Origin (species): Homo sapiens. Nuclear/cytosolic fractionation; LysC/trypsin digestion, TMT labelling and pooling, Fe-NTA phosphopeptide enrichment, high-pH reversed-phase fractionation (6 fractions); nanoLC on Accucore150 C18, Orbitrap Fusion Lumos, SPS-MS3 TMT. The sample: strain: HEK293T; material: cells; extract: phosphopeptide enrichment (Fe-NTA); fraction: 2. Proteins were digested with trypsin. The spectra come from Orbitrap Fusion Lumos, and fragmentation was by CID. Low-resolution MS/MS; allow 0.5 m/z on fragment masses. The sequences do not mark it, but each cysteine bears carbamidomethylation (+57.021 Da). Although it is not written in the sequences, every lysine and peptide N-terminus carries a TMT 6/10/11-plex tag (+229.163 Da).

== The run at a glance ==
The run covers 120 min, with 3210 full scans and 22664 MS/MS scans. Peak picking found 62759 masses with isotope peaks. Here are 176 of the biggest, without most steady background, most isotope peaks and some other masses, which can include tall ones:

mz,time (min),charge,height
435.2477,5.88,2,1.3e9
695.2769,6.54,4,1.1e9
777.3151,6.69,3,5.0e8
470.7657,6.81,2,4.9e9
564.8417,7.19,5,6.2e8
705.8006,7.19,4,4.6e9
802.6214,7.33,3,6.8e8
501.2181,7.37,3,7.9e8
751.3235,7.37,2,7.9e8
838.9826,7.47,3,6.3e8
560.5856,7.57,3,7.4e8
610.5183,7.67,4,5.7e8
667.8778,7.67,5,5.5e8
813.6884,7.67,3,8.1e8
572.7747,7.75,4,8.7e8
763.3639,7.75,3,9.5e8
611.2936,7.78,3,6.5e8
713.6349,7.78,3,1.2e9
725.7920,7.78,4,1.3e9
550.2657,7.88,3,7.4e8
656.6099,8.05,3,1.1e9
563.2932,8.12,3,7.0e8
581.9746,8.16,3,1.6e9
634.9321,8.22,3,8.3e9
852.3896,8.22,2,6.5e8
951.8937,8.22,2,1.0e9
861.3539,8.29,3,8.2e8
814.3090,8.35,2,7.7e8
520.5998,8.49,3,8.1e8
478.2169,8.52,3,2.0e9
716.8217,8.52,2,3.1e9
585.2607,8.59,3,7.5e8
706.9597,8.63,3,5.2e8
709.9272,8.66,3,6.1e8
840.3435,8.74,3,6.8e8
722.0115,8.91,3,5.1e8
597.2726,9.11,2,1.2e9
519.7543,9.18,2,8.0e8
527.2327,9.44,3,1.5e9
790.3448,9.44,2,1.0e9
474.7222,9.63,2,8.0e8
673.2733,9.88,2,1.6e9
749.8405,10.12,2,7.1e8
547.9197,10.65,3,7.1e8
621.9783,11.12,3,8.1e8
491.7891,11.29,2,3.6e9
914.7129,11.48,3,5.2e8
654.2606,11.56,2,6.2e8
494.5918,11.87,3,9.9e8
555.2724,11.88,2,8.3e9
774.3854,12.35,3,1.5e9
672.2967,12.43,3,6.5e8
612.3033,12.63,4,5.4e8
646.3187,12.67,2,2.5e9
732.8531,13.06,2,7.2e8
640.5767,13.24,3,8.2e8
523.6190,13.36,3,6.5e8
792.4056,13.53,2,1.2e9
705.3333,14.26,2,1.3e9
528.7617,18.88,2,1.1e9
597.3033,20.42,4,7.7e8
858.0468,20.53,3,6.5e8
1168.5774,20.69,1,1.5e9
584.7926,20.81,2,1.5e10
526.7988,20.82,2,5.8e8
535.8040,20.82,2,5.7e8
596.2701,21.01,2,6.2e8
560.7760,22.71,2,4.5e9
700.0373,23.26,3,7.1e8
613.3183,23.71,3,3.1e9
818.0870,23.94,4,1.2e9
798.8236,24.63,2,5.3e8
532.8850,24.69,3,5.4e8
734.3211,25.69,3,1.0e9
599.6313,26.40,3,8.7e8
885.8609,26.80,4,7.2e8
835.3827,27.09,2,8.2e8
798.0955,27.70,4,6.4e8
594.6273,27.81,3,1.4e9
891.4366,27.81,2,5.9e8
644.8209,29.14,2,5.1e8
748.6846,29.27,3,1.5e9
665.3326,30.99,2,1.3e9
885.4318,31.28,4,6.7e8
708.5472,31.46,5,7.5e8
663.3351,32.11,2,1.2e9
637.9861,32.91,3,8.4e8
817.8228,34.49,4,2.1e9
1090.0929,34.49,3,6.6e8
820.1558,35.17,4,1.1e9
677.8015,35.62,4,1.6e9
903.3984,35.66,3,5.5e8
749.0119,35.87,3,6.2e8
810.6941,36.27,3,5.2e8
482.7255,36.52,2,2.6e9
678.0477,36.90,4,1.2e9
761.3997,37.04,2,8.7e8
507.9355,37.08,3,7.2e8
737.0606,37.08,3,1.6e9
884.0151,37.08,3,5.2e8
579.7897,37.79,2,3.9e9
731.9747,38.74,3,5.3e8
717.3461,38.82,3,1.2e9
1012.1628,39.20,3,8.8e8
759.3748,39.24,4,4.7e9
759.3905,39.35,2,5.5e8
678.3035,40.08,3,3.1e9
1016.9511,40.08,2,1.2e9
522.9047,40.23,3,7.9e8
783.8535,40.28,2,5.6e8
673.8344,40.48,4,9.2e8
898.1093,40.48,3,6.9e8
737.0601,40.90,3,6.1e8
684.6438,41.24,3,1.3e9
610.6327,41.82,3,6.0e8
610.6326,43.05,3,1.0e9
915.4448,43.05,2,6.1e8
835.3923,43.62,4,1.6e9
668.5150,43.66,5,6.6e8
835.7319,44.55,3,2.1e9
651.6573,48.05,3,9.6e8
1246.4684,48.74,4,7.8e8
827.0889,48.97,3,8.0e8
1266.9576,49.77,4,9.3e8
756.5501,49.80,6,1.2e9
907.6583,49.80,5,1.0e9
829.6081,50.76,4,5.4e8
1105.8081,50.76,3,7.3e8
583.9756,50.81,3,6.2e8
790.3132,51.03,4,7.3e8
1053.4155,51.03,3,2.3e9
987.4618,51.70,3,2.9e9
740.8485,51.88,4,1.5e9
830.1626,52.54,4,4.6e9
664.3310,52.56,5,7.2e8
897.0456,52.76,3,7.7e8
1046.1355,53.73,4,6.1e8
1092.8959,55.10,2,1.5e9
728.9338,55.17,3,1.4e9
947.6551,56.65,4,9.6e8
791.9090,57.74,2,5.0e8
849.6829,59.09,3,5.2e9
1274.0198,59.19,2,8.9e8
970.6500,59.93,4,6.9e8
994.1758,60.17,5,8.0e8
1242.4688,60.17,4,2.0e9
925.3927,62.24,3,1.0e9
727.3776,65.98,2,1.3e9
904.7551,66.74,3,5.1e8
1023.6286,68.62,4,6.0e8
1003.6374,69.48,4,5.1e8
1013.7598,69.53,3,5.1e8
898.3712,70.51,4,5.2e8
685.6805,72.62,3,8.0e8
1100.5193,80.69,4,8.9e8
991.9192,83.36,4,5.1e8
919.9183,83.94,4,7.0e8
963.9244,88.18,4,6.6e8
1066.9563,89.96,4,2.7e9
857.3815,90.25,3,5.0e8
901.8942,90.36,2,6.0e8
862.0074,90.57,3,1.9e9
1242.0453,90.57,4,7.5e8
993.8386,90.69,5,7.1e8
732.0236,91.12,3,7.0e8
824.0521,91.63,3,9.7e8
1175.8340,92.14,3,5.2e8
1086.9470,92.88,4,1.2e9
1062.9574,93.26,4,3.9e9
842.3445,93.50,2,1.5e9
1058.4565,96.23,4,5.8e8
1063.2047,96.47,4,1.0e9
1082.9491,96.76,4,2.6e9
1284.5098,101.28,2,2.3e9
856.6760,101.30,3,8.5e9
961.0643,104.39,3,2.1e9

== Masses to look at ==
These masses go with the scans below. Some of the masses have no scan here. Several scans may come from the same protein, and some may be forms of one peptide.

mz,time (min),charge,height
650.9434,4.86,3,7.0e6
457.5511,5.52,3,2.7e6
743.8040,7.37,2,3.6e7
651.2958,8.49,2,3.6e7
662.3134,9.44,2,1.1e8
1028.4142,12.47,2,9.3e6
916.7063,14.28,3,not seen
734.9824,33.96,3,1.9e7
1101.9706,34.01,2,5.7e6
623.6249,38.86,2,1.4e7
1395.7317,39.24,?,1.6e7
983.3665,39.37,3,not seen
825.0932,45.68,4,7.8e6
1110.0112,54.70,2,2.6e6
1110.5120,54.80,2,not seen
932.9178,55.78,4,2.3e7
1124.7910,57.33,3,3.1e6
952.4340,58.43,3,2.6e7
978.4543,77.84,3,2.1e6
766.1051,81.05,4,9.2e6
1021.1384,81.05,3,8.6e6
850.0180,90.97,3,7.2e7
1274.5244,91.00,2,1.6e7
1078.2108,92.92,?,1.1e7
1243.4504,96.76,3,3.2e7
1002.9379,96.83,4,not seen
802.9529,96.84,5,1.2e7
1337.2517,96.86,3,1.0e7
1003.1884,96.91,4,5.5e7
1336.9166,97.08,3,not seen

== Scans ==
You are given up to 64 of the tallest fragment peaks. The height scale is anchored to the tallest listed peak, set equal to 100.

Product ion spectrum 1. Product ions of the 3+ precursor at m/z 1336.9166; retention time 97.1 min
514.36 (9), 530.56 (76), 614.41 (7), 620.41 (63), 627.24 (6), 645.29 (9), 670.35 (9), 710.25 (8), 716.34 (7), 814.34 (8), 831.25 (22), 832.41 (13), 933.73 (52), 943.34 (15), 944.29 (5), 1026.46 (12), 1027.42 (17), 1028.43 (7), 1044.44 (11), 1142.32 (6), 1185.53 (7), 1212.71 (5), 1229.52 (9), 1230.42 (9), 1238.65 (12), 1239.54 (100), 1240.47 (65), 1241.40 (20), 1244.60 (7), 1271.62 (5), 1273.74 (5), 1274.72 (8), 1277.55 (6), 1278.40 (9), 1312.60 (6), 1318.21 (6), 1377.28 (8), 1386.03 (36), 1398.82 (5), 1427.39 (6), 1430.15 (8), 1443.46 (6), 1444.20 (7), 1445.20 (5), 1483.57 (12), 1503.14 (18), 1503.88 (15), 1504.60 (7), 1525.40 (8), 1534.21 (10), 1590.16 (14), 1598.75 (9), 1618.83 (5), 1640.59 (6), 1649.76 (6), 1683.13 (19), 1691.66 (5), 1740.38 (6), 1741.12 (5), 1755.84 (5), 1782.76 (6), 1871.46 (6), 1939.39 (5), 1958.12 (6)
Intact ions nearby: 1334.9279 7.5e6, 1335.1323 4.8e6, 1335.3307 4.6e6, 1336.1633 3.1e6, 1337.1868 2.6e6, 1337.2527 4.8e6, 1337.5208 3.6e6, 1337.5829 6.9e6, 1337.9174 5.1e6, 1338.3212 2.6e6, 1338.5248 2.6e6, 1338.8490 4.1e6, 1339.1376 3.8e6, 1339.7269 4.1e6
Peaks accounted for: 514.36 = y8²⁺, 530.56 = y3, 614.41 = b4, 620.41 = y10²⁺, 627.24 = y4-H2O, 645.29 = y4, 716.34 = y5, 831.25 = y6, 832.41 = y6 M+1, 933.73 = y15²⁺, 943.34 = b7, 944.29 = b7 M+1, 1026.46 = y17²⁺ or b8-H2O, 1027.42 = y8, 1028.43 = y8 M+1, 1044.44 = b8, 1142.32 = y9, 1229.52 = b10, 1239.54 = y10, 1240.47 = y10 M+1, 1386.03 = b23²⁺, 1483.57 = a12 or y25²⁺, 1640.59 = b13, 1683.13 = b29²⁺, 1755.84 = b14
Putative peptide: TDPASLETGQDS[+79.9663]EDDSGEPEDWVPDPVDADPGK [60%] / TDPASLETGQDSEDDS[+79.9663]GEPEDWVPDPVDADPGK [30%]
Same sequence; the site is what is uncertain.
Source protein: Anaphase-promoting complex subunit 2 (ANAPC2, Q9UJX6)

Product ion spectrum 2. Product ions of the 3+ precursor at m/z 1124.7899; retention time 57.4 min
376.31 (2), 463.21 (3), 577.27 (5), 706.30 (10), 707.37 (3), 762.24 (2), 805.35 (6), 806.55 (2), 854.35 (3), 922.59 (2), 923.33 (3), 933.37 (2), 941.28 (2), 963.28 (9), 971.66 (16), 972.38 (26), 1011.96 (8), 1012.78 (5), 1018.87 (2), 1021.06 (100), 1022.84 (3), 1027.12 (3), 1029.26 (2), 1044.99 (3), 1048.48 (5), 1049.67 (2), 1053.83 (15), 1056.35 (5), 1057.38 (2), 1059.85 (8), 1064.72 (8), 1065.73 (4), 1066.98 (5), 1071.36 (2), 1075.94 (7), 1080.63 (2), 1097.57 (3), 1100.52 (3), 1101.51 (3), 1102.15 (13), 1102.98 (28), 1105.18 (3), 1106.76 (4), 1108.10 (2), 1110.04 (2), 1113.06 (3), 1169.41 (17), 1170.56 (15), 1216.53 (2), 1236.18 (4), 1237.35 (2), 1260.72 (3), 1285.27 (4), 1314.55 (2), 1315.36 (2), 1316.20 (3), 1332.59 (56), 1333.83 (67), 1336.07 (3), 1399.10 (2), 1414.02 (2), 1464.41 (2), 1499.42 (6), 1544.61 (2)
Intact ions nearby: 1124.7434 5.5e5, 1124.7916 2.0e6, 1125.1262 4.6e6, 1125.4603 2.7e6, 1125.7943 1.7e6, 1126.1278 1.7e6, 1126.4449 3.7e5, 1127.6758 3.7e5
Peaks accounted for: 376.31 = y1, 463.21 = y2, 577.27 = y3, 706.30 = y4, 805.35 = y5, 854.35 = b6, 933.37 = y6, 941.28 = b7, 963.28 = y14-H2O²⁺, 972.38 = y14²⁺, 1021.06 = y15²⁺, 1048.48 = y7, 1049.67 = y7 M+1, 1053.83 = y16-H3PO4²⁺, 1056.35 = b8, 1057.38 = b8 M+1, 1102.15 = y16²⁺, 1169.41 = b9, 1170.56 = b9 M+1, 1216.53 = y18²⁺, 1332.59 = b10, 1333.83 = b21²⁺, 1336.07 = y21-H3PO4²⁺, 1544.61 = b12
Putative peptide: ESTGSYSDLYPDSDDS[+79.9663]S[+79.9663]EDQVENSK [40%] / ESTGSYSDLYPDS[+79.9663]DDS[+79.9663]SEDQVENSK [30%] / ESTGSYSDLYPDS[+79.9663]DDSS[+79.9663]EDQVENSK [25%]
Same sequence; the site is what is uncertain.
Source protein: Ubiquitin carboxyl-terminal hydrolase 34 (USP34, Q70CQ2)

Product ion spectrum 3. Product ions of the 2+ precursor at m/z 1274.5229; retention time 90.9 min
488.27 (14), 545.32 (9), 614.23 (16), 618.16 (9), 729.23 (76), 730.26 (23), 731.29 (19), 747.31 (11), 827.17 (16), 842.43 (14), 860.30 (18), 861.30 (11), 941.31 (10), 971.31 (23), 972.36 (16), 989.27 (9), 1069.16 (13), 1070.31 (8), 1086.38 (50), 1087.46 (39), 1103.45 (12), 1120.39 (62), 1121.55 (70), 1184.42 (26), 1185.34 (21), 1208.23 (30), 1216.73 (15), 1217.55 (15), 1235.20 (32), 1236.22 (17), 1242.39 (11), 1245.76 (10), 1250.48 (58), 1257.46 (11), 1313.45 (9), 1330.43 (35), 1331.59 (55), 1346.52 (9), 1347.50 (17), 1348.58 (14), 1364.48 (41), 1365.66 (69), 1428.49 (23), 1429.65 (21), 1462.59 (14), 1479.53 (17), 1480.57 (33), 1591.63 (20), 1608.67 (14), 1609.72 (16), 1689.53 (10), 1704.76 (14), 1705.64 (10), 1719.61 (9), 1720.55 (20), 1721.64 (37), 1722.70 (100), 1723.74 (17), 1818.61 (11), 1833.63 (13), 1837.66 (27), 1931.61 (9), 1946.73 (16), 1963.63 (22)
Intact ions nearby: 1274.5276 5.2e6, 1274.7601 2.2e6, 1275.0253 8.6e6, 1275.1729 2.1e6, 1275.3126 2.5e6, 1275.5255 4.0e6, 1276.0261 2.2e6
Peaks accounted for: 488.27 = b2, 545.32 = b3, 614.23 = b4-H3PO4, 618.16 = y5, 729.23 = b5-H3PO4, 730.26 = b5-H3PO4 M+1, 827.17 = b5, 842.43 = b6-H3PO4 or y7-H2O, 860.30 = y7, 861.30 = y7 M+1, 971.31 = b7-H3PO4, 972.36 = b7-H3PO4 M+1, 989.27 = y8, 1069.16 = b7, 1070.31 = b7 M+1, 1086.38 = b8-H3PO4, 1087.46 = b8-H3PO4 M+1, 1103.45 = y9-NH3, 1120.39 = y9, 1184.42 = b8, 1185.34 = b8 M+1, 1235.20 = y10, 1236.22 = y10 M+1, 1313.45 = b9, 1330.43 = b10-H3PO4, 1346.52 = y11-H2O, 1347.50 = y11-NH3, 1348.58 = y11-NH3 M+1, 1364.48 = y11, 1428.49 = b10, 1429.65 = b10 M+1, 1462.59 = y12-NH3, 1479.53 = y12, 1591.63 = y13-NH3, 1608.67 = y13, 1609.72 = y13 M+1, 1719.61 = b13-H3PO4, 1721.64 = y14, 1818.61 = y15-H2O
Putative peptide: EEGS[+79.9663]DIEDEDMEELLNDTR [99%]
Source protein: ATP-dependent RNA helicase DDX55 (DDX55, Q8NHQ9)

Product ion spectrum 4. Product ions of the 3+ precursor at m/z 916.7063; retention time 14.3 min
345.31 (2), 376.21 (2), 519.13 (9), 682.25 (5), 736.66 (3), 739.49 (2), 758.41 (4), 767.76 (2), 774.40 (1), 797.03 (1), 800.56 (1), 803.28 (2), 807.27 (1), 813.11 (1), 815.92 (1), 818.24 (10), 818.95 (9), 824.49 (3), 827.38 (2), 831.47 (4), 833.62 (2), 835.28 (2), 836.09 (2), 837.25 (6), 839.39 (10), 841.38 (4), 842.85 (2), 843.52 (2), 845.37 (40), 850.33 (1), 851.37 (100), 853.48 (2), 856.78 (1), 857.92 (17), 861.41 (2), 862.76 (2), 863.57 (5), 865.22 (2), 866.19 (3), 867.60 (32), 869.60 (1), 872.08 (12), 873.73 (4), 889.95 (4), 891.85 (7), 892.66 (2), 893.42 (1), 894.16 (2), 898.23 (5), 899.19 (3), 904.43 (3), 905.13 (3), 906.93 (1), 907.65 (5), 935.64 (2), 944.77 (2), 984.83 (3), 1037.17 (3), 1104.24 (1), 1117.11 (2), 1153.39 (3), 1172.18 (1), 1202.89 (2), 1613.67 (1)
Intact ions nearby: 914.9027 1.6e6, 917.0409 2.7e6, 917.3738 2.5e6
Peaks accounted for: 519.13 = b8²⁺, 904.43 = b7-H2O, 984.83 = b16-H3PO4²⁺, 1153.39 = y21-H3PO4²⁺, 1613.67 = y14-H3PO4
Putative peptide: DGYGGSRDS[+79.9663]YS[+79.9663]SSRSDLYSSGR [10%] / DGYGGSRDSYSS[+79.9663]SRS[+79.9663]DLYSSGR [10%] / DGYGGSRDSYS[+79.9663]SSRS[+79.9663]DLYSSGR [10%] / DGYGGSRDS[+79.9663]YSSSRS[+79.9663]DLYSSGR [10%] / other [60%]
Same sequence; the site is what is uncertain.
Source protein: RNA-binding motif protein, X chromosome (RBMX, P38159), if the peptide is right

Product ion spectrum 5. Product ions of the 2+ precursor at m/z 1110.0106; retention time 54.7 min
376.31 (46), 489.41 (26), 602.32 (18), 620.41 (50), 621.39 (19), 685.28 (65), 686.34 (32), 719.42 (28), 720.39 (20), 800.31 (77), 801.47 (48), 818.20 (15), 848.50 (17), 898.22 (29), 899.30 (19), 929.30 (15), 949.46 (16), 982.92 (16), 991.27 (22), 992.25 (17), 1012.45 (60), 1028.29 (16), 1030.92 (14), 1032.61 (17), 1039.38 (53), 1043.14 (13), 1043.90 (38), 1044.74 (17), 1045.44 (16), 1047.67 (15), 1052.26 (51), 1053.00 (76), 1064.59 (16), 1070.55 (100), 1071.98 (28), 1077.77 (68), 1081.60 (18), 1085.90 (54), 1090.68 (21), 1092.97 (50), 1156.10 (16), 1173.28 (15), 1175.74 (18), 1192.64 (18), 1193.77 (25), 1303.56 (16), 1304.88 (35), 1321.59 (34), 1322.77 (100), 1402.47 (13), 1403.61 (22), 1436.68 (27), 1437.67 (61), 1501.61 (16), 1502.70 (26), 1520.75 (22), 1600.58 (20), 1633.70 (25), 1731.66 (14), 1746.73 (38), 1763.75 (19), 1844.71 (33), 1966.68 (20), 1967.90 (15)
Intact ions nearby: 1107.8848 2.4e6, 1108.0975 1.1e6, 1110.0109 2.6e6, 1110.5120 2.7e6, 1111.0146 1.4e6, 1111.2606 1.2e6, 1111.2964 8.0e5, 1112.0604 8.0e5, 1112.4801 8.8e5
Peaks accounted for: 376.31 = y1, 489.41 = y2, 602.32 = b3 or y3-H2O, 620.41 = y3, 621.39 = y3 M+1, 685.28 = b4-H3PO4, 686.34 = b4-H3PO4 M+1, 719.42 = y4, 800.31 = b5-H3PO4, 801.47 = b5-H3PO4 M+1, 848.50 = y5, 898.22 = b5, 899.30 = b5 M+1, 929.30 = b6-H3PO4, 949.46 = y6, 1192.64 = y8, 1303.56 = y9-H2O, 1321.59 = y9, 1402.47 = b10-H3PO4, 1436.68 = y10, 1501.61 = b11-H3PO4, 1600.58 = y11-NH3, 1746.73 = y12
Putative peptide: ENET[+79.9663]DEENTEVMIK [99%]
Source protein: Regulator of nonsense transcripts 2 (UPF2, Q9HAU5)

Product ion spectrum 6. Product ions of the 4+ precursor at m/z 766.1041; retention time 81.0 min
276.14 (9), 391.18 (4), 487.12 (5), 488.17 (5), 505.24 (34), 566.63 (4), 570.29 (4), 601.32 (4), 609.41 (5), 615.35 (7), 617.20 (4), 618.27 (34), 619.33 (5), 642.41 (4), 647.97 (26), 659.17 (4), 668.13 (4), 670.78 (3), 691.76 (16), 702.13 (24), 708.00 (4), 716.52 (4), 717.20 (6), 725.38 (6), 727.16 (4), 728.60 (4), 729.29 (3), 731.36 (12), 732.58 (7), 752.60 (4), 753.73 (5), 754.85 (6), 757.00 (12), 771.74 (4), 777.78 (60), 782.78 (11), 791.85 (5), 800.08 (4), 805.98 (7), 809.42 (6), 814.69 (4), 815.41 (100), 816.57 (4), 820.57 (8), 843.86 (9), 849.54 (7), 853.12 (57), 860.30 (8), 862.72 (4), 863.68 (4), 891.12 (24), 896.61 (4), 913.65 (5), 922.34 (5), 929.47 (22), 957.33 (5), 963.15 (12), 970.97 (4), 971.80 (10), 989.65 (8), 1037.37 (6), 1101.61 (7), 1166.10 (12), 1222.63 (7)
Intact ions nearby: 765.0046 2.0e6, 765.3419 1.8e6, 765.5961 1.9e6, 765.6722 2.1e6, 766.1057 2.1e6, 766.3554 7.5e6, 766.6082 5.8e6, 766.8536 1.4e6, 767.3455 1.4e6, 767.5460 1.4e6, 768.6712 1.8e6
Peaks accounted for: 276.14 = y2, 391.18 = y3, 505.24 = y4, 618.27 = y5, 619.33 = y5 M+1, 647.97 = b12³⁺, 670.78 = b7²⁺, 691.76 = b13³⁺, 702.13 = b14-H3PO4³⁺, 731.36 = y6, 777.78 = b15³⁺, 782.78 = b16-H3PO4³⁺ or b9-H2O²⁺, 791.85 = b9²⁺, 815.41 = b16³⁺, 820.57 = b17-H3PO4³⁺, 849.54 = b10²⁺, 853.12 = b17³⁺, 860.30 = y7, 891.12 = b18³⁺, 922.34 = b12-H3PO4²⁺, 929.47 = b19³⁺, 963.15 = b20³⁺ or b12-NH3²⁺, 971.80 = b12²⁺, 1101.61 = b14²⁺, 1166.10 = b15²⁺, 1222.63 = b16²⁺
Putative peptide: KREEGS[+79.9663]DIEDEDMEELLNDTR [99%]
Source protein: ATP-dependent RNA helicase DDX55 (DDX55, Q8NHQ9)

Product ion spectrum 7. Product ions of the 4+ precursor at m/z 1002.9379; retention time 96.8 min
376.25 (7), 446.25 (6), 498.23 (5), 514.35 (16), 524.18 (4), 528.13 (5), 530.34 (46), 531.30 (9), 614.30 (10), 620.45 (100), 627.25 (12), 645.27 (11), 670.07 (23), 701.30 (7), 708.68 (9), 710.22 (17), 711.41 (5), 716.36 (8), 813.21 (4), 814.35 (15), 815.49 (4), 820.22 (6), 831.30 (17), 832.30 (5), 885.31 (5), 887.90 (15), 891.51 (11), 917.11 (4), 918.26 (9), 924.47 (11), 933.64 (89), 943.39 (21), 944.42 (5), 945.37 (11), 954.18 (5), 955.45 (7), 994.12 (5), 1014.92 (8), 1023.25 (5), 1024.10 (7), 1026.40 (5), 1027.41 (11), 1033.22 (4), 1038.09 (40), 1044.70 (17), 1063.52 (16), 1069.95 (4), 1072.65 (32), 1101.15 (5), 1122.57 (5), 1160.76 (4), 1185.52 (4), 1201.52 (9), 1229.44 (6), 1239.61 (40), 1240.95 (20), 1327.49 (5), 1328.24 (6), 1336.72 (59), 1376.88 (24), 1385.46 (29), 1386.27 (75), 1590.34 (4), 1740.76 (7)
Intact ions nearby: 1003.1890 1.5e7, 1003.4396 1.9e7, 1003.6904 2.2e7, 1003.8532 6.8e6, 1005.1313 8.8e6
Peaks accounted for: 376.25 = y1, 446.25 = b2, 514.35 = y8²⁺, 530.34 = y3, 531.30 = y3 M+1, 614.30 = b4, 620.45 = y10²⁺, 627.25 = y4-H2O, 645.27 = y4, 670.07 = y11²⁺, 701.30 = b5, 716.36 = y5, 813.21 = y6-H2O, 814.35 = b6, 815.49 = b6 M+1, 831.30 = y6, 832.30 = y6 M+1, 933.64 = y15²⁺, 943.39 = b7, 944.42 = b7 M+1, 1023.25 = b18-H3PO4²⁺, 1027.41 = y8, 1044.70 = b8, 1063.52 = b18-H2O²⁺, 1069.95 = y18²⁺, 1072.65 = b18²⁺, 1201.52 = a10, 1229.44 = b10, 1239.61 = y10, 1240.95 = y21-NH3²⁺ or y21-H2O²⁺, 1376.88 = b23-H2O²⁺ or b23-NH3²⁺, 1385.46 = b23²⁺ or b24-H3PO4²⁺
Putative peptide: TDPASLETGQDS[+79.9663]EDDSGEPEDWVPDPVDADPGK [50%] / TDPASLETGQDSEDDS[+79.9663]GEPEDWVPDPVDADPGK [45%]
Same sequence; the site is what is uncertain.
Source protein: Anaphase-promoting complex subunit 2 (ANAPC2, Q9UJX6)

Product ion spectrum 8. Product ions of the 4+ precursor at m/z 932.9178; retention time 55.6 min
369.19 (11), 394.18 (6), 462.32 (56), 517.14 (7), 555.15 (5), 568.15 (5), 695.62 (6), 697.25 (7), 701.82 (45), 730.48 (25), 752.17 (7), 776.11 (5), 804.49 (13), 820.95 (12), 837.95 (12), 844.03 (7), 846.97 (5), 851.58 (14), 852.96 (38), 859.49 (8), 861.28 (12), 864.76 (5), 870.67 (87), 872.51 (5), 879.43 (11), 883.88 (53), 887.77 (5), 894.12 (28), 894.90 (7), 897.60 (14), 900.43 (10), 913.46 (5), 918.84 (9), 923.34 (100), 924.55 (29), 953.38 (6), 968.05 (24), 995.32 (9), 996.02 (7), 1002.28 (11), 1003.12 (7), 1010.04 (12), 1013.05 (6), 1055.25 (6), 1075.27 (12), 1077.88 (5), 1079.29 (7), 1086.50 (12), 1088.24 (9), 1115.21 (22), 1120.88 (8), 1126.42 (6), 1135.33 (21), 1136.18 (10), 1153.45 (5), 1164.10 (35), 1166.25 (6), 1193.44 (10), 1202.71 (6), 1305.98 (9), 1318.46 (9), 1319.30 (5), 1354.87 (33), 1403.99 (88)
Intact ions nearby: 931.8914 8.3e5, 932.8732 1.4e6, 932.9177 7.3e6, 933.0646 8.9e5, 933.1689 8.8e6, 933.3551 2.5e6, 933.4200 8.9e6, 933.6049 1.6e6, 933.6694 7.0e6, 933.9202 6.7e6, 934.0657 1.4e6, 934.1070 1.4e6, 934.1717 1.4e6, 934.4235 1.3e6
Peaks accounted for: -
Putative peptide: unidentified

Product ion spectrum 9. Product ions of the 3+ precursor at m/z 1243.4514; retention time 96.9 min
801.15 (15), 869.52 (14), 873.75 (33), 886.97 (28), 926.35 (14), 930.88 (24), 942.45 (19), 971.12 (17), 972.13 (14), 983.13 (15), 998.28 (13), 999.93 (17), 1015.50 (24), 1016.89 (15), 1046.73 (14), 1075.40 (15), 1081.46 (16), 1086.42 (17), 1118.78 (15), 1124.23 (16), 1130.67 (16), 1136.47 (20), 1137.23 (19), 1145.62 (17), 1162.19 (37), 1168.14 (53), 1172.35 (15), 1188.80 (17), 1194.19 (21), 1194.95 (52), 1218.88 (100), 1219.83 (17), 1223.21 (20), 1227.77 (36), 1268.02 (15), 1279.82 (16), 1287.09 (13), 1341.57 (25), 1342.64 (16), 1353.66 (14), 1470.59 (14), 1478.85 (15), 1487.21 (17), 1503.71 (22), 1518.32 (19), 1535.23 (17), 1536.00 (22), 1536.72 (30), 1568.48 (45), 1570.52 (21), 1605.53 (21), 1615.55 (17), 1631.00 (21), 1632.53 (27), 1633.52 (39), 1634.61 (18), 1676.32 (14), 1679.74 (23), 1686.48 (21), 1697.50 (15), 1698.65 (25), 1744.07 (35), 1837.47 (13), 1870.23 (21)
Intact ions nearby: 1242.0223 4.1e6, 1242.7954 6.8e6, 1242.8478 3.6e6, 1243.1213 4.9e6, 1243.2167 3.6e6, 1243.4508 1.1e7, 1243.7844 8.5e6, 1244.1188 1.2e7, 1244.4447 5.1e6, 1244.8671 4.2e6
Peaks accounted for: -
Putative peptide: no reliable match

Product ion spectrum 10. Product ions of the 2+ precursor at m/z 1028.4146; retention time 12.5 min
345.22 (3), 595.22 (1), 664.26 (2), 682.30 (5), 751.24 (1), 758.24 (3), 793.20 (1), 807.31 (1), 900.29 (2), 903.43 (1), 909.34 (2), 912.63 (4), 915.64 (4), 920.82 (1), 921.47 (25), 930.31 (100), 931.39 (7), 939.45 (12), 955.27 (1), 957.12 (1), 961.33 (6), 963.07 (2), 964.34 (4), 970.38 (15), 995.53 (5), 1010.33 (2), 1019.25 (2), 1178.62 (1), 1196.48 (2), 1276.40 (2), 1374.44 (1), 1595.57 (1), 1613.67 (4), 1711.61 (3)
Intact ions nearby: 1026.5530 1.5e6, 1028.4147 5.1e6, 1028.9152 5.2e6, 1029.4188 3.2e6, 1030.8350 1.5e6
Peaks accounted for: 345.22 = b1, 664.26 = b4-H3PO4, 682.30 = y6, 751.24 = b5-H3PO4, 964.34 = y8, 1196.48 = y11-H3PO4, 1276.40 = b9-H3PO4, 1374.44 = b9, 1613.67 = y14-H3PO4, 1711.61 = y14
Putative peptide: DSYS[+79.9663]SSRS[+79.9663]DLYSSGR [15%] / DSYSS[+79.9663]SRSDLYSS[+79.9663]GR [10%] / DSYSS[+79.9663]SRSDLYS[+79.9663]SGR [10%] / DSYS[+79.9663]SS[+79.9663]RSDLYSSGR [10%] / other [55%]
Same sequence; the site is what is uncertain.
Source protein: RNA-binding motif protein, X chromosome (RBMX, P38159), if the peptide is right

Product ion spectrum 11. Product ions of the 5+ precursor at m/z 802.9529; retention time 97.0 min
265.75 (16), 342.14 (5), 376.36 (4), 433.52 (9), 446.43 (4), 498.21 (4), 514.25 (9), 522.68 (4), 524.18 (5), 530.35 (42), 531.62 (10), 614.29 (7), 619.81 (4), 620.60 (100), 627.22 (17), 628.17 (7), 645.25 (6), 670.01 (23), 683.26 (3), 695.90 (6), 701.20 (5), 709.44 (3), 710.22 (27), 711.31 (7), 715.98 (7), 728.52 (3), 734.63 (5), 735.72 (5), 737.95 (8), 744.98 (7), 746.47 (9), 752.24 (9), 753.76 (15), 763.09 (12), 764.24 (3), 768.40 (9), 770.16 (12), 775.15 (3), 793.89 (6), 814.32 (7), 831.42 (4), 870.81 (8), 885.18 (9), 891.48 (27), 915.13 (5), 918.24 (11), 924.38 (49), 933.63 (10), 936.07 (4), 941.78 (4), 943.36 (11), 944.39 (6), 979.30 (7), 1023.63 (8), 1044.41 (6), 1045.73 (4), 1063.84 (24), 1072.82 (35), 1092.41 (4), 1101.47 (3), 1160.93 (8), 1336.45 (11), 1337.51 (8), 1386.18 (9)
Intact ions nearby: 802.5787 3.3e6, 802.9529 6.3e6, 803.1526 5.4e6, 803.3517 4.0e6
Peaks accounted for: 265.75 = y3²⁺, 376.36 = y1, 433.52 = y2, 446.43 = b2, 514.25 = y8²⁺, 530.35 = y3, 614.29 = b4, 620.60 = y10²⁺, 627.22 = y4-H2O, 628.17 = y4-H2O M+1, 645.25 = y4, 670.01 = y11²⁺, 683.26 = b5-H2O, 701.20 = b5, 763.09 = y12²⁺, 831.42 = y6, 885.18 = y14²⁺, 933.63 = y15²⁺, 943.36 = b7, 944.39 = b7 M+1, 979.30 = b16²⁺, 1023.63 = b18-H3PO4²⁺, 1044.41 = b8, 1072.82 = b18²⁺, 1101.47 = b9, 1336.45 = b22²⁺ or b23-H3PO4²⁺
Putative peptide: TDPASLETGQDS[+79.9663]EDDSGEPEDWVPDPVDADPGK selected as M+2 [60%] / TDPASLETGQDSEDDS[+79.9663]GEPEDWVPDPVDADPGK selected as M+2 [30%]
Same sequence; the site is what is uncertain.
Source protein: Anaphase-promoting complex subunit 2 (ANAPC2, Q9UJX6)

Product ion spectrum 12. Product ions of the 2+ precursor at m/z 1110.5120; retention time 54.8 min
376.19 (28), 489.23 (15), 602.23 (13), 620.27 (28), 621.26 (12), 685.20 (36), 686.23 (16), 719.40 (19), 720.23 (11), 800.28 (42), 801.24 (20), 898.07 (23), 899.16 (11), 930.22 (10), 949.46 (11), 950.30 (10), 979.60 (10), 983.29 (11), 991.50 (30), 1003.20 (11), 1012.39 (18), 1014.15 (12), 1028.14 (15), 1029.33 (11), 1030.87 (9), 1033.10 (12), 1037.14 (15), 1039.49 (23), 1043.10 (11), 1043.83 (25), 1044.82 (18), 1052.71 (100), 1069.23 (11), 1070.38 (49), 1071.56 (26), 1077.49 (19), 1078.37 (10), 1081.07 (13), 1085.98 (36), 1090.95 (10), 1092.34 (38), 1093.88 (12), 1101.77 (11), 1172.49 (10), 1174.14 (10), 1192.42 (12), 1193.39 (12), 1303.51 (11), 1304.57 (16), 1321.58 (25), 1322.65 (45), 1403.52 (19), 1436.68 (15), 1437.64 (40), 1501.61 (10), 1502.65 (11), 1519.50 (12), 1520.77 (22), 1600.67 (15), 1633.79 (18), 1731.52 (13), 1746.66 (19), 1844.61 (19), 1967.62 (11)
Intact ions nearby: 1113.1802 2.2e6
Peaks accounted for: 376.19 = y1, 489.23 = y2, 602.23 = y3-H2O, 620.27 = y3, 621.26 = y3 M+1, 719.40 = y4, 720.23 = y4 M+1, 800.28 = y11-H2O²⁺, 930.22 = b6-H3PO4, 949.46 = y6, 1028.14 = b6, 1029.33 = b6 M+1, 1192.42 = y8, 1304.57 = y9-NH3, 1321.58 = y9, 1403.52 = b10-H3PO4, 1436.68 = y10, 1502.65 = b11-H3PO4, 1600.67 = y11-NH3 or b11, 1731.52 = b12, 1746.66 = y12 or b13-H3PO4, 1844.61 = b13
Putative peptide: EN[+0.9840]ET[+79.9663]DEENTEVMIK [45%] / ENET[+79.9663]DEEN[+0.9840]TEVMIK [25%] / ENET[+79.9663]DEENTEVMIK selected as M+1 [15%]
The extra dalton could be deamidation or an isotope peak.
Source protein: Regulator of nonsense transcripts 2 (UPF2, Q9HAU5)

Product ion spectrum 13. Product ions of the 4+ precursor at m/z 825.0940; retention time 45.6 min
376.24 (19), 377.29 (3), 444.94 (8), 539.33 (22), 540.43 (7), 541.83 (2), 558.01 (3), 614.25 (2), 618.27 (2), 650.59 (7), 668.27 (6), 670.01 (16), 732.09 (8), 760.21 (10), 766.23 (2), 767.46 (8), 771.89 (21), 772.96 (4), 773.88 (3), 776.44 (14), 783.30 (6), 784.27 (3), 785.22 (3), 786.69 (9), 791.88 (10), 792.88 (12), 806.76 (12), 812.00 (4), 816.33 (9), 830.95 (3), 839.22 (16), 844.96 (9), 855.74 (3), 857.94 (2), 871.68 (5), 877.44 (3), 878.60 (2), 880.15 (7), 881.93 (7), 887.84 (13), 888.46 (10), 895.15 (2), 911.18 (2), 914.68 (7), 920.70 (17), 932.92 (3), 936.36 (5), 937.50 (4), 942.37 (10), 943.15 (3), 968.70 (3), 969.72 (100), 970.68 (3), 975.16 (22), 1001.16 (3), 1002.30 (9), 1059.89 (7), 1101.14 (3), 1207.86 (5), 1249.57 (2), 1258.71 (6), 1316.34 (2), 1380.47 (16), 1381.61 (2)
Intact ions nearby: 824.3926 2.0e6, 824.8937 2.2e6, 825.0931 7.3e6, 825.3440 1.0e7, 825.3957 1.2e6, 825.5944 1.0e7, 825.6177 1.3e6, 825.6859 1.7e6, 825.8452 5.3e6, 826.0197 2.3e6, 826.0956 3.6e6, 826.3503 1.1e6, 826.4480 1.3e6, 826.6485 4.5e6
Peaks accounted for: 376.24 = y1, 377.29 = y1 M+1, 539.33 = y2, 540.43 = y2 M+1, 541.83 = y7-H3PO4²⁺, 618.27 = b4, 668.27 = y3, 783.30 = y4, 784.27 = y4 M+1, 830.95 = b14-H3PO4²⁺, 880.15 = b14²⁺, 888.46 = b7 or b15-H3PO4²⁺, 1002.30 = b16²⁺, 1101.14 = b18-H3PO4²⁺, 1380.47 = b22²⁺
Putative peptide: GLM[+15.9949]AGGRPEGQYS[+79.9663]EDEDT[+79.9663]DTDEYK [40%] / GLM[+15.9949]AGGRPEGQYS[+79.9663]EDEDTDT[+79.9663]DEYK [35%] / GLM[+15.9949]AGGRPEGQY[+79.9663]SEDEDT[+79.9663]DTDEYK [10%] / GLM[+15.9949]AGGRPEGQY[+79.9663]SEDEDTDT[+79.9663]DEYK [10%]
Same sequence; the site is what is uncertain.
Source protein: Chaperone Ric-8A (RIC8A, Q9NPQ8)

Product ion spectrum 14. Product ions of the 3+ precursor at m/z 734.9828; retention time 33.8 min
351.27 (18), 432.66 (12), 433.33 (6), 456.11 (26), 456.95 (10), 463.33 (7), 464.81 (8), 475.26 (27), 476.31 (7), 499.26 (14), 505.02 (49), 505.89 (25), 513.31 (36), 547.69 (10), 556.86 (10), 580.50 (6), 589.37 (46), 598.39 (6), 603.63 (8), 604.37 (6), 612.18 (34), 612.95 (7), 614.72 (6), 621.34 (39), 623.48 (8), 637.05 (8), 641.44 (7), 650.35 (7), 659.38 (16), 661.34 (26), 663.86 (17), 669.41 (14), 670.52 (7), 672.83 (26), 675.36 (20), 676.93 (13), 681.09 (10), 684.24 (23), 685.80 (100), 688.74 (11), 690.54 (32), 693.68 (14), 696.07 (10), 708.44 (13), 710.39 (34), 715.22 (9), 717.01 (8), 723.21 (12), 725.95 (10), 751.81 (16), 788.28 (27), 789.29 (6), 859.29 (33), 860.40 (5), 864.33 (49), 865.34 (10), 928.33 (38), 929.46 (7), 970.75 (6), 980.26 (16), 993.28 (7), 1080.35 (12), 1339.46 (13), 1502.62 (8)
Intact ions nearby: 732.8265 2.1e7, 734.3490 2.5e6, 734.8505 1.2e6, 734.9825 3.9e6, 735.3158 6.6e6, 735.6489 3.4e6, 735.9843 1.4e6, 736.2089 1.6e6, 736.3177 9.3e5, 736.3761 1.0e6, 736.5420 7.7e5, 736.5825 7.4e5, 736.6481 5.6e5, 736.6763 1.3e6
Peaks accounted for: 351.27 = y6²⁺, 432.66 = y7²⁺, 464.81 = b7-H3PO4²⁺, 475.26 = y4, 476.31 = y4 M+1, 513.31 = b8-H3PO4²⁺, 556.86 = b9-H3PO4²⁺, 589.37 = y10²⁺, 604.37 = y5, 621.34 = b10-H3PO4²⁺, 659.38 = y12-H3PO4²⁺, 661.34 = b10-H2O²⁺, 663.86 = y11-H2O²⁺, 672.83 = y11²⁺, 675.36 = b4, 684.24 = y6-NH3, 708.44 = y12²⁺, 751.81 = b11²⁺ or b12-H3PO4²⁺, 788.28 = b5, 789.29 = b5 M+1, 859.29 = b6, 860.40 = b6 M+1, 864.33 = y7, 865.34 = y7 M+1, 928.33 = b7-H3PO4, 929.46 = b7-H3PO4 M+1, 993.28 = y8, 1080.35 = y9, 1339.46 = b10, 1502.62 = b11
Putative peptide: DSENLAS[+79.9663]PSEYPENGER [99%]
Source protein: Nuclear pore complex protein Nup98-Nup96 (NUP98, P52948)

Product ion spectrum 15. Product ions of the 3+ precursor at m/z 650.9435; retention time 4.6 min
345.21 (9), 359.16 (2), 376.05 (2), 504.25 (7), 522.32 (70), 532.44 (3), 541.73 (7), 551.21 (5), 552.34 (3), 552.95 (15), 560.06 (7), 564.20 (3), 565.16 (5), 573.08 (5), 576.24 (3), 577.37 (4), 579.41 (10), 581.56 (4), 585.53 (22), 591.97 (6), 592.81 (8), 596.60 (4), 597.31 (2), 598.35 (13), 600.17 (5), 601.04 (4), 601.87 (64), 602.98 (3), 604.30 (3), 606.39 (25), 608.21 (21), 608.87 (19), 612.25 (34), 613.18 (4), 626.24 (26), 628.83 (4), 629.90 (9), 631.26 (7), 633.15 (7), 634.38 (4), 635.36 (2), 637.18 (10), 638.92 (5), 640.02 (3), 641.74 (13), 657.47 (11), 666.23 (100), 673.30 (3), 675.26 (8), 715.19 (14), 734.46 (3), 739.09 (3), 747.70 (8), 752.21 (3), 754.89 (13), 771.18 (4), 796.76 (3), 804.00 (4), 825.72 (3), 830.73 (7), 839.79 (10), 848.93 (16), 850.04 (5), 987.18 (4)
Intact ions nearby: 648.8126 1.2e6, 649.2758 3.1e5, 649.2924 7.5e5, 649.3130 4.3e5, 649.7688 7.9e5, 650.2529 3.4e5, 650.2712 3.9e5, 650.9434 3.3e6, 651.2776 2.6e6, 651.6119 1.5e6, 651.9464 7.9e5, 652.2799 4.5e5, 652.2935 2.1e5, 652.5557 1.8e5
Peaks accounted for: 345.21 = b1, 359.16 = y3, 522.32 = y4, 541.73 = y9²⁺, 551.21 = b8-H3PO4²⁺, 565.16 = b3, 608.87 = b9-H3PO4²⁺, 637.18 = y5, 666.23 = b10-H3PO4²⁺, 715.19 = b10²⁺, 752.21 = y6, 754.89 = y13-H3PO4²⁺, 804.00 = y13²⁺, 839.79 = b13-H3PO4²⁺
Putative peptide: DYGHS[+79.9663]SSRDDYPSR [55%] / DYGHSS[+79.9663]SRDDYPSR [25%] / DYGHSSS[+79.9663]RDDYPSR [20%]
Same sequence; the site is what is uncertain.
Source protein: RNA-binding motif protein, X chromosome (RBMX, P38159) (or a close relative)

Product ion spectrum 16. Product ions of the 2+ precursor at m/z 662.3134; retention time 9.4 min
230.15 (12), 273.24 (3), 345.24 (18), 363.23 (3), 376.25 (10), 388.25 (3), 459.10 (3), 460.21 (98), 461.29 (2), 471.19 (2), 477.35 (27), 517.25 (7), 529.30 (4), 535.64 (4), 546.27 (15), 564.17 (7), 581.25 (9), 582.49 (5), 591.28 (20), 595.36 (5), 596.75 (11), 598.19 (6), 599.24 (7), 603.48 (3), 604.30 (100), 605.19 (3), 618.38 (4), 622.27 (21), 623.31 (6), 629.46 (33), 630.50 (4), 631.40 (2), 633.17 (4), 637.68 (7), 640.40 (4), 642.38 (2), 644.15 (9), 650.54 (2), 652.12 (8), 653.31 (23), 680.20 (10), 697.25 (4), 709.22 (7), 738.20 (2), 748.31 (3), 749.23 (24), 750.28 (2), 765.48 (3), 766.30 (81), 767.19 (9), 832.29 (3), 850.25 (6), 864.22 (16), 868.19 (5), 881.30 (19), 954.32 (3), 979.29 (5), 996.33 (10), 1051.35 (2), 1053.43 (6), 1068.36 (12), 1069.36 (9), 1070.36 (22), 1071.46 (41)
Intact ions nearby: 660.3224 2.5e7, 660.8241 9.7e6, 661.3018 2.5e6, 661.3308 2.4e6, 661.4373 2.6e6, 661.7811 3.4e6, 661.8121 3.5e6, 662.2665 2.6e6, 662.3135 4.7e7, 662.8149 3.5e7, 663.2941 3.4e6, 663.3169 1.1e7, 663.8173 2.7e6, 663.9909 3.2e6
Peaks accounted for: 345.24 = b1, 376.25 = y1, 460.21 = b2, 461.29 = b2 M+1, 477.35 = y2, 517.25 = b3, 546.27 = y3-H3PO4, 644.15 = y3, 653.31 = precursor-H2O²⁺, 680.20 = b4, 749.23 = b5-H3PO4, 750.28 = b5-H3PO4 M+1, 766.30 = y5-H3PO4, 767.19 = y5-H3PO4 M+1, 850.25 = b6-H3PO4, 864.22 = y5, 881.30 = y6-H3PO4, 979.29 = y6
Putative peptide: DDGYS[+79.9663]TK [75%] / DDGYST[+79.9663]K [25%]
Same sequence; the site is what is uncertain.
Source protein: RNA-binding motif protein, X chromosome (RBMX, P38159) (or a close relative)

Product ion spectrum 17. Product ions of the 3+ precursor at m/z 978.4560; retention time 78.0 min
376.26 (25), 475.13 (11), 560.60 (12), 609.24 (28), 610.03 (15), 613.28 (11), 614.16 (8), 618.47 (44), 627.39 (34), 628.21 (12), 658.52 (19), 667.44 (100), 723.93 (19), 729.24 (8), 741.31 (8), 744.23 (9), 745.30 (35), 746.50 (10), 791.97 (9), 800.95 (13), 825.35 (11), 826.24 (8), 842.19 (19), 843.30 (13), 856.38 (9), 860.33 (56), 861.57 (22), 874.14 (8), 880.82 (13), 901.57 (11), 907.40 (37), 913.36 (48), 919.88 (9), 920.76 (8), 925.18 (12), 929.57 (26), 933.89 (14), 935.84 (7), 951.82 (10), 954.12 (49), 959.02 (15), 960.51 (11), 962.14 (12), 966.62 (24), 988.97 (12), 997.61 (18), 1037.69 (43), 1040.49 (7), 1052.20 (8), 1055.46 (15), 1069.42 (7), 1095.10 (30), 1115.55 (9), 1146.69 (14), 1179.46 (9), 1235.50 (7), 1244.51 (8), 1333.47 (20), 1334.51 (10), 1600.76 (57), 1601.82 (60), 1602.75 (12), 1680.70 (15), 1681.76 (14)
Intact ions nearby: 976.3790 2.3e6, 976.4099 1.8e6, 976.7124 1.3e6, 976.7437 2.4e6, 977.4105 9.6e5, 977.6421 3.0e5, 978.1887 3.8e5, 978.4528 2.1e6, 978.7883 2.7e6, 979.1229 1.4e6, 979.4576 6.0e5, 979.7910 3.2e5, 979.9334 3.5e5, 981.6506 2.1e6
Peaks accounted for: 376.26 = y1, 475.13 = y2, 618.47 = y9-H3PO4²⁺ or y8²⁺, 667.44 = y9²⁺, 723.93 = y10²⁺, 729.24 = y4, 744.23 = b12²⁺, 745.30 = b5, 746.50 = b5 M+1, 791.97 = b13-H2O²⁺, 800.95 = b13²⁺, 825.35 = y5-H2O, 843.30 = y5, 860.33 = b6, 960.51 = y14²⁺, 988.97 = y15²⁺, 1037.69 = y16²⁺, 1069.42 = y7, 1095.10 = y17²⁺, 1115.55 = b9, 1146.69 = b19²⁺, 1235.50 = y9-H3PO4, 1244.51 = b10, 1333.47 = y9, 1334.51 = y9 M+1, 1600.76 = b13, 1601.82 = b13 M+1, 1680.70 = b14-NH3, 1681.76 = b14-NH3 M+1
Putative peptide: DSSIIDPGTEQDLPS[+79.9663]PENSS[+79.9663]VK [75%] / DSSIIDPGTEQDLPS[+79.9663]PENS[+79.9663]SVK [25%]
Same sequence; the site is what is uncertain.
Source protein: Ubiquitin carboxyl-terminal hydrolase 34 (USP34, Q70CQ2)

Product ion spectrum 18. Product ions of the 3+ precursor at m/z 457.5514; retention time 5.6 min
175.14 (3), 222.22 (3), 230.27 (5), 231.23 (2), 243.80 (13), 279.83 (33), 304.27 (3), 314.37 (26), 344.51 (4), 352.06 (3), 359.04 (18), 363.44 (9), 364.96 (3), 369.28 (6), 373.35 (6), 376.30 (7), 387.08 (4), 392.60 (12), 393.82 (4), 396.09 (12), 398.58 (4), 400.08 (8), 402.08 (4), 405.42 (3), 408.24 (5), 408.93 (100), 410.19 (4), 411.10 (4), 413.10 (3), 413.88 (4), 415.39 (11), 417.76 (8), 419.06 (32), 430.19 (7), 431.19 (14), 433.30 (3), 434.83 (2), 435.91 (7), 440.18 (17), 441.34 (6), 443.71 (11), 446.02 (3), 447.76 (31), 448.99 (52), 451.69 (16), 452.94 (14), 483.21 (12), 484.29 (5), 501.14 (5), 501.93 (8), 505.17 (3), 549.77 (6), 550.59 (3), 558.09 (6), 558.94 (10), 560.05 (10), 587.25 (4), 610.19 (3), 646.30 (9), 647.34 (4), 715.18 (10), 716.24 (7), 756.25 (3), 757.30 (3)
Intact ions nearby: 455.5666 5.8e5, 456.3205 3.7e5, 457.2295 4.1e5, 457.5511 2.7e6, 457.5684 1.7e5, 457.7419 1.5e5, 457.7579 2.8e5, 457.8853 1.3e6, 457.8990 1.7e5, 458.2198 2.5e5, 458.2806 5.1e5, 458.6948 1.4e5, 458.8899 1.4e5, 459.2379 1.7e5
Peaks accounted for: 175.14 = y1, 279.83 = b3²⁺, 314.37 = b4-H3PO4²⁺, 363.44 = b4²⁺, 369.28 = y3, 396.09 = b5-H3PO4²⁺, 451.69 = precursor-H2O³⁺, 483.21 = y5, 484.29 = y5 M+1, 549.77 = b9-H3PO4²⁺, 646.30 = y6, 647.34 = y6 M+1
Putative peptide: GRDS[+79.9663]YGGPPR [55%] / other [45%]
Source protein: RNA-binding motif protein, X chromosome (RBMX, P38159) (or a close relative), if the peptide is right

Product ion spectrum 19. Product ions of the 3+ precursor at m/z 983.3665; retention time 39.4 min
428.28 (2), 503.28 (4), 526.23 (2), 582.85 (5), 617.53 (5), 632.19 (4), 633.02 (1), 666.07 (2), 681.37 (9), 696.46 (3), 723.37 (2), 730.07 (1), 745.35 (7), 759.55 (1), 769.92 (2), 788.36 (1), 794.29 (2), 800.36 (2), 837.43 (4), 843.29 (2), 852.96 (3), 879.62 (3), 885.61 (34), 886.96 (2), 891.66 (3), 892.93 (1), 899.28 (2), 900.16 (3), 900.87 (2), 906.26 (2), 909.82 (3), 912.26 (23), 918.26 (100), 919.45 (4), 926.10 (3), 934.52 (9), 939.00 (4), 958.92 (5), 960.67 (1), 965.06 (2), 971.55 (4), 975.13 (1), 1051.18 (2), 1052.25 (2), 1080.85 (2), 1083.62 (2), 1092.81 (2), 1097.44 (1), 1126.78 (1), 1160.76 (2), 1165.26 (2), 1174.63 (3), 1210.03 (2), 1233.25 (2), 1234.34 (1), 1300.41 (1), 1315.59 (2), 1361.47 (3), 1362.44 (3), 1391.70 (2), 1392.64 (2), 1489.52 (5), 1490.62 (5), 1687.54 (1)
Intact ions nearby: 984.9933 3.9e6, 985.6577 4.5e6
Peaks accounted for: 503.28 = y5, 582.85 = b7²⁺, 617.53 = b8-H3PO4²⁺, 632.19 = y11²⁺, 681.37 = b9-H3PO4²⁺, 696.46 = y13-H3PO4²⁺, 745.35 = y13²⁺, 794.29 = b11-H3PO4²⁺, 843.29 = b11²⁺, 1051.18 = b6, 1174.63 = b17-H3PO4²⁺, 1361.47 = b9-H3PO4, 1362.44 = b9-H3PO4 M+1, 1391.70 = y13-H3PO4, 1489.52 = y13, 1490.62 = y13 M+1
Putative peptide: SRS[+79.9663]ES[+79.9663]DLS[+79.9663]QPES[+79.9663]DEEGYALSGR [30%] / S[+79.9663]RS[+79.9663]ESDLS[+79.9663]QPES[+79.9663]DEEGYALSGR [30%] / S[+79.9663]RSES[+79.9663]DLS[+79.9663]QPES[+79.9663]DEEGYALSGR [25%]
Same sequence; the site is what is uncertain.
Source protein: Probable E3 ubiquitin-protein ligase HERC1 (HERC1, Q15751)

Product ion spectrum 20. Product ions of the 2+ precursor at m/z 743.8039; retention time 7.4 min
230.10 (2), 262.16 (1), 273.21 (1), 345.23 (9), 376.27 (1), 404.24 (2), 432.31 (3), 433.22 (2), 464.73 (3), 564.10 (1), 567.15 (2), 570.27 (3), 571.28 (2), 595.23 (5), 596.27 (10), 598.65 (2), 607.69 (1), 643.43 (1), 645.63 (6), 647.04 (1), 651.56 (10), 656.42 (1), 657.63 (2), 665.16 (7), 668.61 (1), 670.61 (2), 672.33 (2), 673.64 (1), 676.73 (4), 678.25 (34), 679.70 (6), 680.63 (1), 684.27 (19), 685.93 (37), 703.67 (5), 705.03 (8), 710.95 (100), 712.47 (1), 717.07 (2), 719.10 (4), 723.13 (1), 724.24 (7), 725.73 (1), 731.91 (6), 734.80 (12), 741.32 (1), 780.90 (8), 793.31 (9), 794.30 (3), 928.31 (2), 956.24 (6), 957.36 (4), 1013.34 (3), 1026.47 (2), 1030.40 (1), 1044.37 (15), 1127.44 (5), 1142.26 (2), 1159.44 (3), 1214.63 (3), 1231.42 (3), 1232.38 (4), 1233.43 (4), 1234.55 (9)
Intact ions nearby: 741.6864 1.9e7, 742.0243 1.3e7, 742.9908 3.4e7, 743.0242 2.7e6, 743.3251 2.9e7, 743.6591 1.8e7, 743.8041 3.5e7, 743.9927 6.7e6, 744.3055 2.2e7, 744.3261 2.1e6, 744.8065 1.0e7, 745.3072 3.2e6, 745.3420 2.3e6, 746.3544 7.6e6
Peaks accounted for: 345.23 = b1, 432.31 = b2, 595.23 = b3, 596.27 = y5, 665.16 = y6-H3PO4, 724.24 = b4, 734.80 = precursor-H2O²⁺, 793.31 = b5-H3PO4, 956.24 = b6-H3PO4, 1013.34 = b7-H3PO4, 1044.37 = y9-H3PO4, 1127.44 = b8-H3PO4, 1142.26 = y9, 1214.63 = b9-H3PO4
Putative peptide: DSYES[+79.9663]YGNSR [99%]
Source protein: RNA-binding motif protein, X chromosome (RBMX, P38159) (or a close relative)

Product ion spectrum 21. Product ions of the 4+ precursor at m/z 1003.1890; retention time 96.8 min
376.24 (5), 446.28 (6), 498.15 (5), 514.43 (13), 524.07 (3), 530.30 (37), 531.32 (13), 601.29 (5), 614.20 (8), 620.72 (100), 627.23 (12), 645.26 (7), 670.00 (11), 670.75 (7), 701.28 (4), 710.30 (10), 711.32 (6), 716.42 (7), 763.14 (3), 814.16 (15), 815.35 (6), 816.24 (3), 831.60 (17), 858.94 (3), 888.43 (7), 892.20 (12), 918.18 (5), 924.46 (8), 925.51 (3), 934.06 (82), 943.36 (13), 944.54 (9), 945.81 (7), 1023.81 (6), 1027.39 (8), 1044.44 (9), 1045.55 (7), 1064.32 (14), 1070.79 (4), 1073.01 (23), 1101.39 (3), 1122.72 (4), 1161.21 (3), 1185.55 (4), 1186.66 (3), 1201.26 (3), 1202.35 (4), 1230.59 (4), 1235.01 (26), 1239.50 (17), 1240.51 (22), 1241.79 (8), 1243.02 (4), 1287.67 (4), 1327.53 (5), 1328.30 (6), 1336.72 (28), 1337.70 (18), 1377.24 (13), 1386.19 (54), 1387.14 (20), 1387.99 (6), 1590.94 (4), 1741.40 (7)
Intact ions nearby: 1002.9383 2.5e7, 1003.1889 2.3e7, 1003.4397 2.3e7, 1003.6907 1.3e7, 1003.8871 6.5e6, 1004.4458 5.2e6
Peaks accounted for: 376.24 = y1, 446.28 = b2, 514.43 = y8²⁺, 530.30 = y3, 531.32 = y3 M+1, 614.20 = b4, 620.72 = y10²⁺, 627.23 = y4-H2O, 645.26 = y4, 670.00 = y11²⁺, 701.28 = b5, 943.36 = b7, 944.54 = b7 M+1, 1023.81 = b18-H3PO4²⁺, 1027.39 = y8, 1044.44 = b8, 1045.55 = b8 M+1, 1185.55 = b20²⁺, 1239.50 = y10, 1240.51 = y21-H3PO4²⁺, 1336.72 = b23-H3PO4²⁺
Putative peptide: TDPASLETGQDSEDDS[+79.9663]GEPEDWVPDPVDADPGK selected as M+1 [40%] / TDPASLETGQDS[+79.9663]EDDSGEPEDWVPDPVDADPGK selected as M+1 [35%] / TDPASLETGQ[+0.9840]DSEDDS[+79.9663]GEPEDWVPDPVDADPGK [25%]
Source protein: Anaphase-promoting complex subunit 2 (ANAPC2, Q9UJX6)

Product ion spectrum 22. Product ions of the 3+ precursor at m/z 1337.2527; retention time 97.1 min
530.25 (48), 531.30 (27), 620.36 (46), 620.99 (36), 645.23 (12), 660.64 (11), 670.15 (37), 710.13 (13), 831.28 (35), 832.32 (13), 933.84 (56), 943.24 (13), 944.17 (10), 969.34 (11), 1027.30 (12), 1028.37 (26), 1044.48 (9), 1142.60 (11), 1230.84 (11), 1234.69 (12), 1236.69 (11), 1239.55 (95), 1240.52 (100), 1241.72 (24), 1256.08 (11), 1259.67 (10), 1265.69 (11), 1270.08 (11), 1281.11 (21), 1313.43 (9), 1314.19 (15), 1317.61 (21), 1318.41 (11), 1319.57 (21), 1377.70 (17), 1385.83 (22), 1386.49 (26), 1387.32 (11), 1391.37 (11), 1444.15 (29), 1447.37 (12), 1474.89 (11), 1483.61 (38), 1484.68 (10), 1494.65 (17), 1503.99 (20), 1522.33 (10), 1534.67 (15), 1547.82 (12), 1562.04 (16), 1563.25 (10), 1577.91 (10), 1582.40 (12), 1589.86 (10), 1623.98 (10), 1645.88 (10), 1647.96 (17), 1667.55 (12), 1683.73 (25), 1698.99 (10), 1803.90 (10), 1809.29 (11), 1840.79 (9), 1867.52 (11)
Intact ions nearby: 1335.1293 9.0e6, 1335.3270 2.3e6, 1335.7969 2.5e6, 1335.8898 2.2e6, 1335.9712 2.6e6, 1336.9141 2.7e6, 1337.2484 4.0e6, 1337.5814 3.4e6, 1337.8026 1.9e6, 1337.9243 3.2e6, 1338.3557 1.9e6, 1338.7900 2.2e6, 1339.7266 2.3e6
Peaks accounted for: 530.25 = y3, 620.36 = y10²⁺, 645.23 = y4, 670.15 = y11²⁺, 831.28 = y6, 832.32 = y6 M+1, 933.84 = y15²⁺, 943.24 = b7, 944.17 = b7 M+1, 1027.30 = y8, 1044.48 = b8, 1142.60 = y9, 1239.55 = y10, 1240.52 = y21-H2O²⁺, 1385.83 = b23²⁺
Putative peptide: TDPASLETGQDS[+79.9663]EDDSGEPEDWVPDPVDADPGK selected as M+1 [45%] / TDPASLETGQDSEDDS[+79.9663]GEPEDWVPDPVDADPGK selected as M+1 [35%] / TDPASLET[+79.9663]GQDSEDDSGEPEDWVPDPVDADPGK selected as M+1 [5%] / other [15%]
Same sequence; the site is what is uncertain.
Source protein: Anaphase-promoting complex subunit 2 (ANAPC2, Q9UJX6)

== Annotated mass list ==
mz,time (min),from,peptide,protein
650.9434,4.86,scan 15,DYGHS[+79.9663]SSRDDYPSR (site uncertain),RBMX (or a close relative)
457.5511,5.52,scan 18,GRDS[+79.9663]YGGPPR (uncertain),"RBMX (or a close relative), if the peptide is right"
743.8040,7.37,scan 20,DSYES[+79.9663]YGNSR,RBMX (or a close relative)
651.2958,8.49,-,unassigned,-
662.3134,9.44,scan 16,DDGYS[+79.9663]TK (site uncertain),RBMX (or a close relative)
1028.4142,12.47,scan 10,DSYS[+79.9663]SSRS[+79.9663]DLYSSGR (only a guess),"RBMX, if the peptide is right"
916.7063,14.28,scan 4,DGYGGSRDS[+79.9663]YS[+79.9663]SSRSDLYSSGR (only a guess),"RBMX, if the peptide is right"
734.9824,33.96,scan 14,DSENLAS[+79.9663]PSEYPENGER,NUP98
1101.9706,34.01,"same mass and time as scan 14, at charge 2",DSENLAS[+79.9663]PSEYPENGER,NUP98
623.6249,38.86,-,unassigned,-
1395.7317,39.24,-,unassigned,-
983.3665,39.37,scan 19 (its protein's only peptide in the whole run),SRS[+79.9663]ES[+79.9663]DLS[+79.9663]QPES[+79.9663]DEEGYALSGR (site uncertain),HERC1 (rests on one peptide)
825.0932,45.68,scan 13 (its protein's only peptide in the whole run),GLM[+15.9949]AGGRPEGQYS[+79.9663]EDEDT[+79.9663]DTDEYK (site uncertain),RIC8A (rests on one peptide)
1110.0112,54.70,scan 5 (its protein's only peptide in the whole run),ENET[+79.9663]DEENTEVMIK,UPF2 (rests on one peptide)
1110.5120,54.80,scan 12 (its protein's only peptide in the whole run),EN[+0.9840]ET[+79.9663]DEENTEVMIK (uncertain),UPF2 (rests on one peptide)
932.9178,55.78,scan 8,unassigned,-
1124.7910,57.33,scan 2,ESTGSYSDLYPDSDDS[+79.9663]S[+79.9663]EDQVENSK (site uncertain),USP34
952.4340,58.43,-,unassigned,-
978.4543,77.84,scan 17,DSSIIDPGTEQDLPS[+79.9663]PENSS[+79.9663]VK (site uncertain),USP34
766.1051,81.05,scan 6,KREEGS[+79.9663]DIEDEDMEELLNDTR,DDX55
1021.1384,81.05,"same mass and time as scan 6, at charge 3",KREEGS[+79.9663]DIEDEDMEELLNDTR,DDX55
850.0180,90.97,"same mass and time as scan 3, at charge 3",EEGS[+79.9663]DIEDEDMEELLNDTR,DDX55
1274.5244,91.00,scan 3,EEGS[+79.9663]DIEDEDMEELLNDTR,DDX55
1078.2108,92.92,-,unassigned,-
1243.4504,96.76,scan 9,unassigned,-
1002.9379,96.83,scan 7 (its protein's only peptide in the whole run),TDPASLETGQDS[+79.9663]EDDSGEPEDWVPDPVDADPGK (site uncertain),ANAPC2 (rests on one peptide)
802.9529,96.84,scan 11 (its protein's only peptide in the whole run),TDPASLETGQDS[+79.9663]EDDSGEPEDWVPDPVDADPGK selected as M+2 (site uncertain),ANAPC2 (rests on one peptide)
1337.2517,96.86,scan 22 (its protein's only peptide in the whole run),TDPASLETGQDS[+79.9663]EDDSGEPEDWVPDPVDADPGK selected as M+1 (site uncertain),ANAPC2 (rests on one peptide)
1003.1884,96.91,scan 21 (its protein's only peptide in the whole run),TDPASLETGQDSEDDS[+79.9663]GEPEDWVPDPVDADPGK selected as M+1 (modification uncertain),ANAPC2 (rests on one peptide)
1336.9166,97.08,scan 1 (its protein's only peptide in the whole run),TDPASLETGQDS[+79.9663]EDDSGEPEDWVPDPVDADPGK (site uncertain),ANAPC2 (rests on one peptide)

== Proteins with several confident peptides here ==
- Scans 2 and 17: 2 peptides of Ubiquitin carboxyl-terminal hydrolase 34 (USP34, Q70CQ2). These scans cover residues 1457-1481 and 3392-3413 of its 3546 residues.
- Scans 3 and 6: 2 peptides of ATP-dependent RNA helicase DDX55 (DDX55, Q8NHQ9). These scans cover residues 539-559 of its 600 residues.
- Scans 15, 16 and 20: 3 peptides of RNA-binding motif protein, X chromosome (RBMX, P38159). These scans cover residues 211-217, 245-258 and 283-292 of its 391 residues. Each could also come from a close relative. Scans 4, 10 and 18 may belong here too.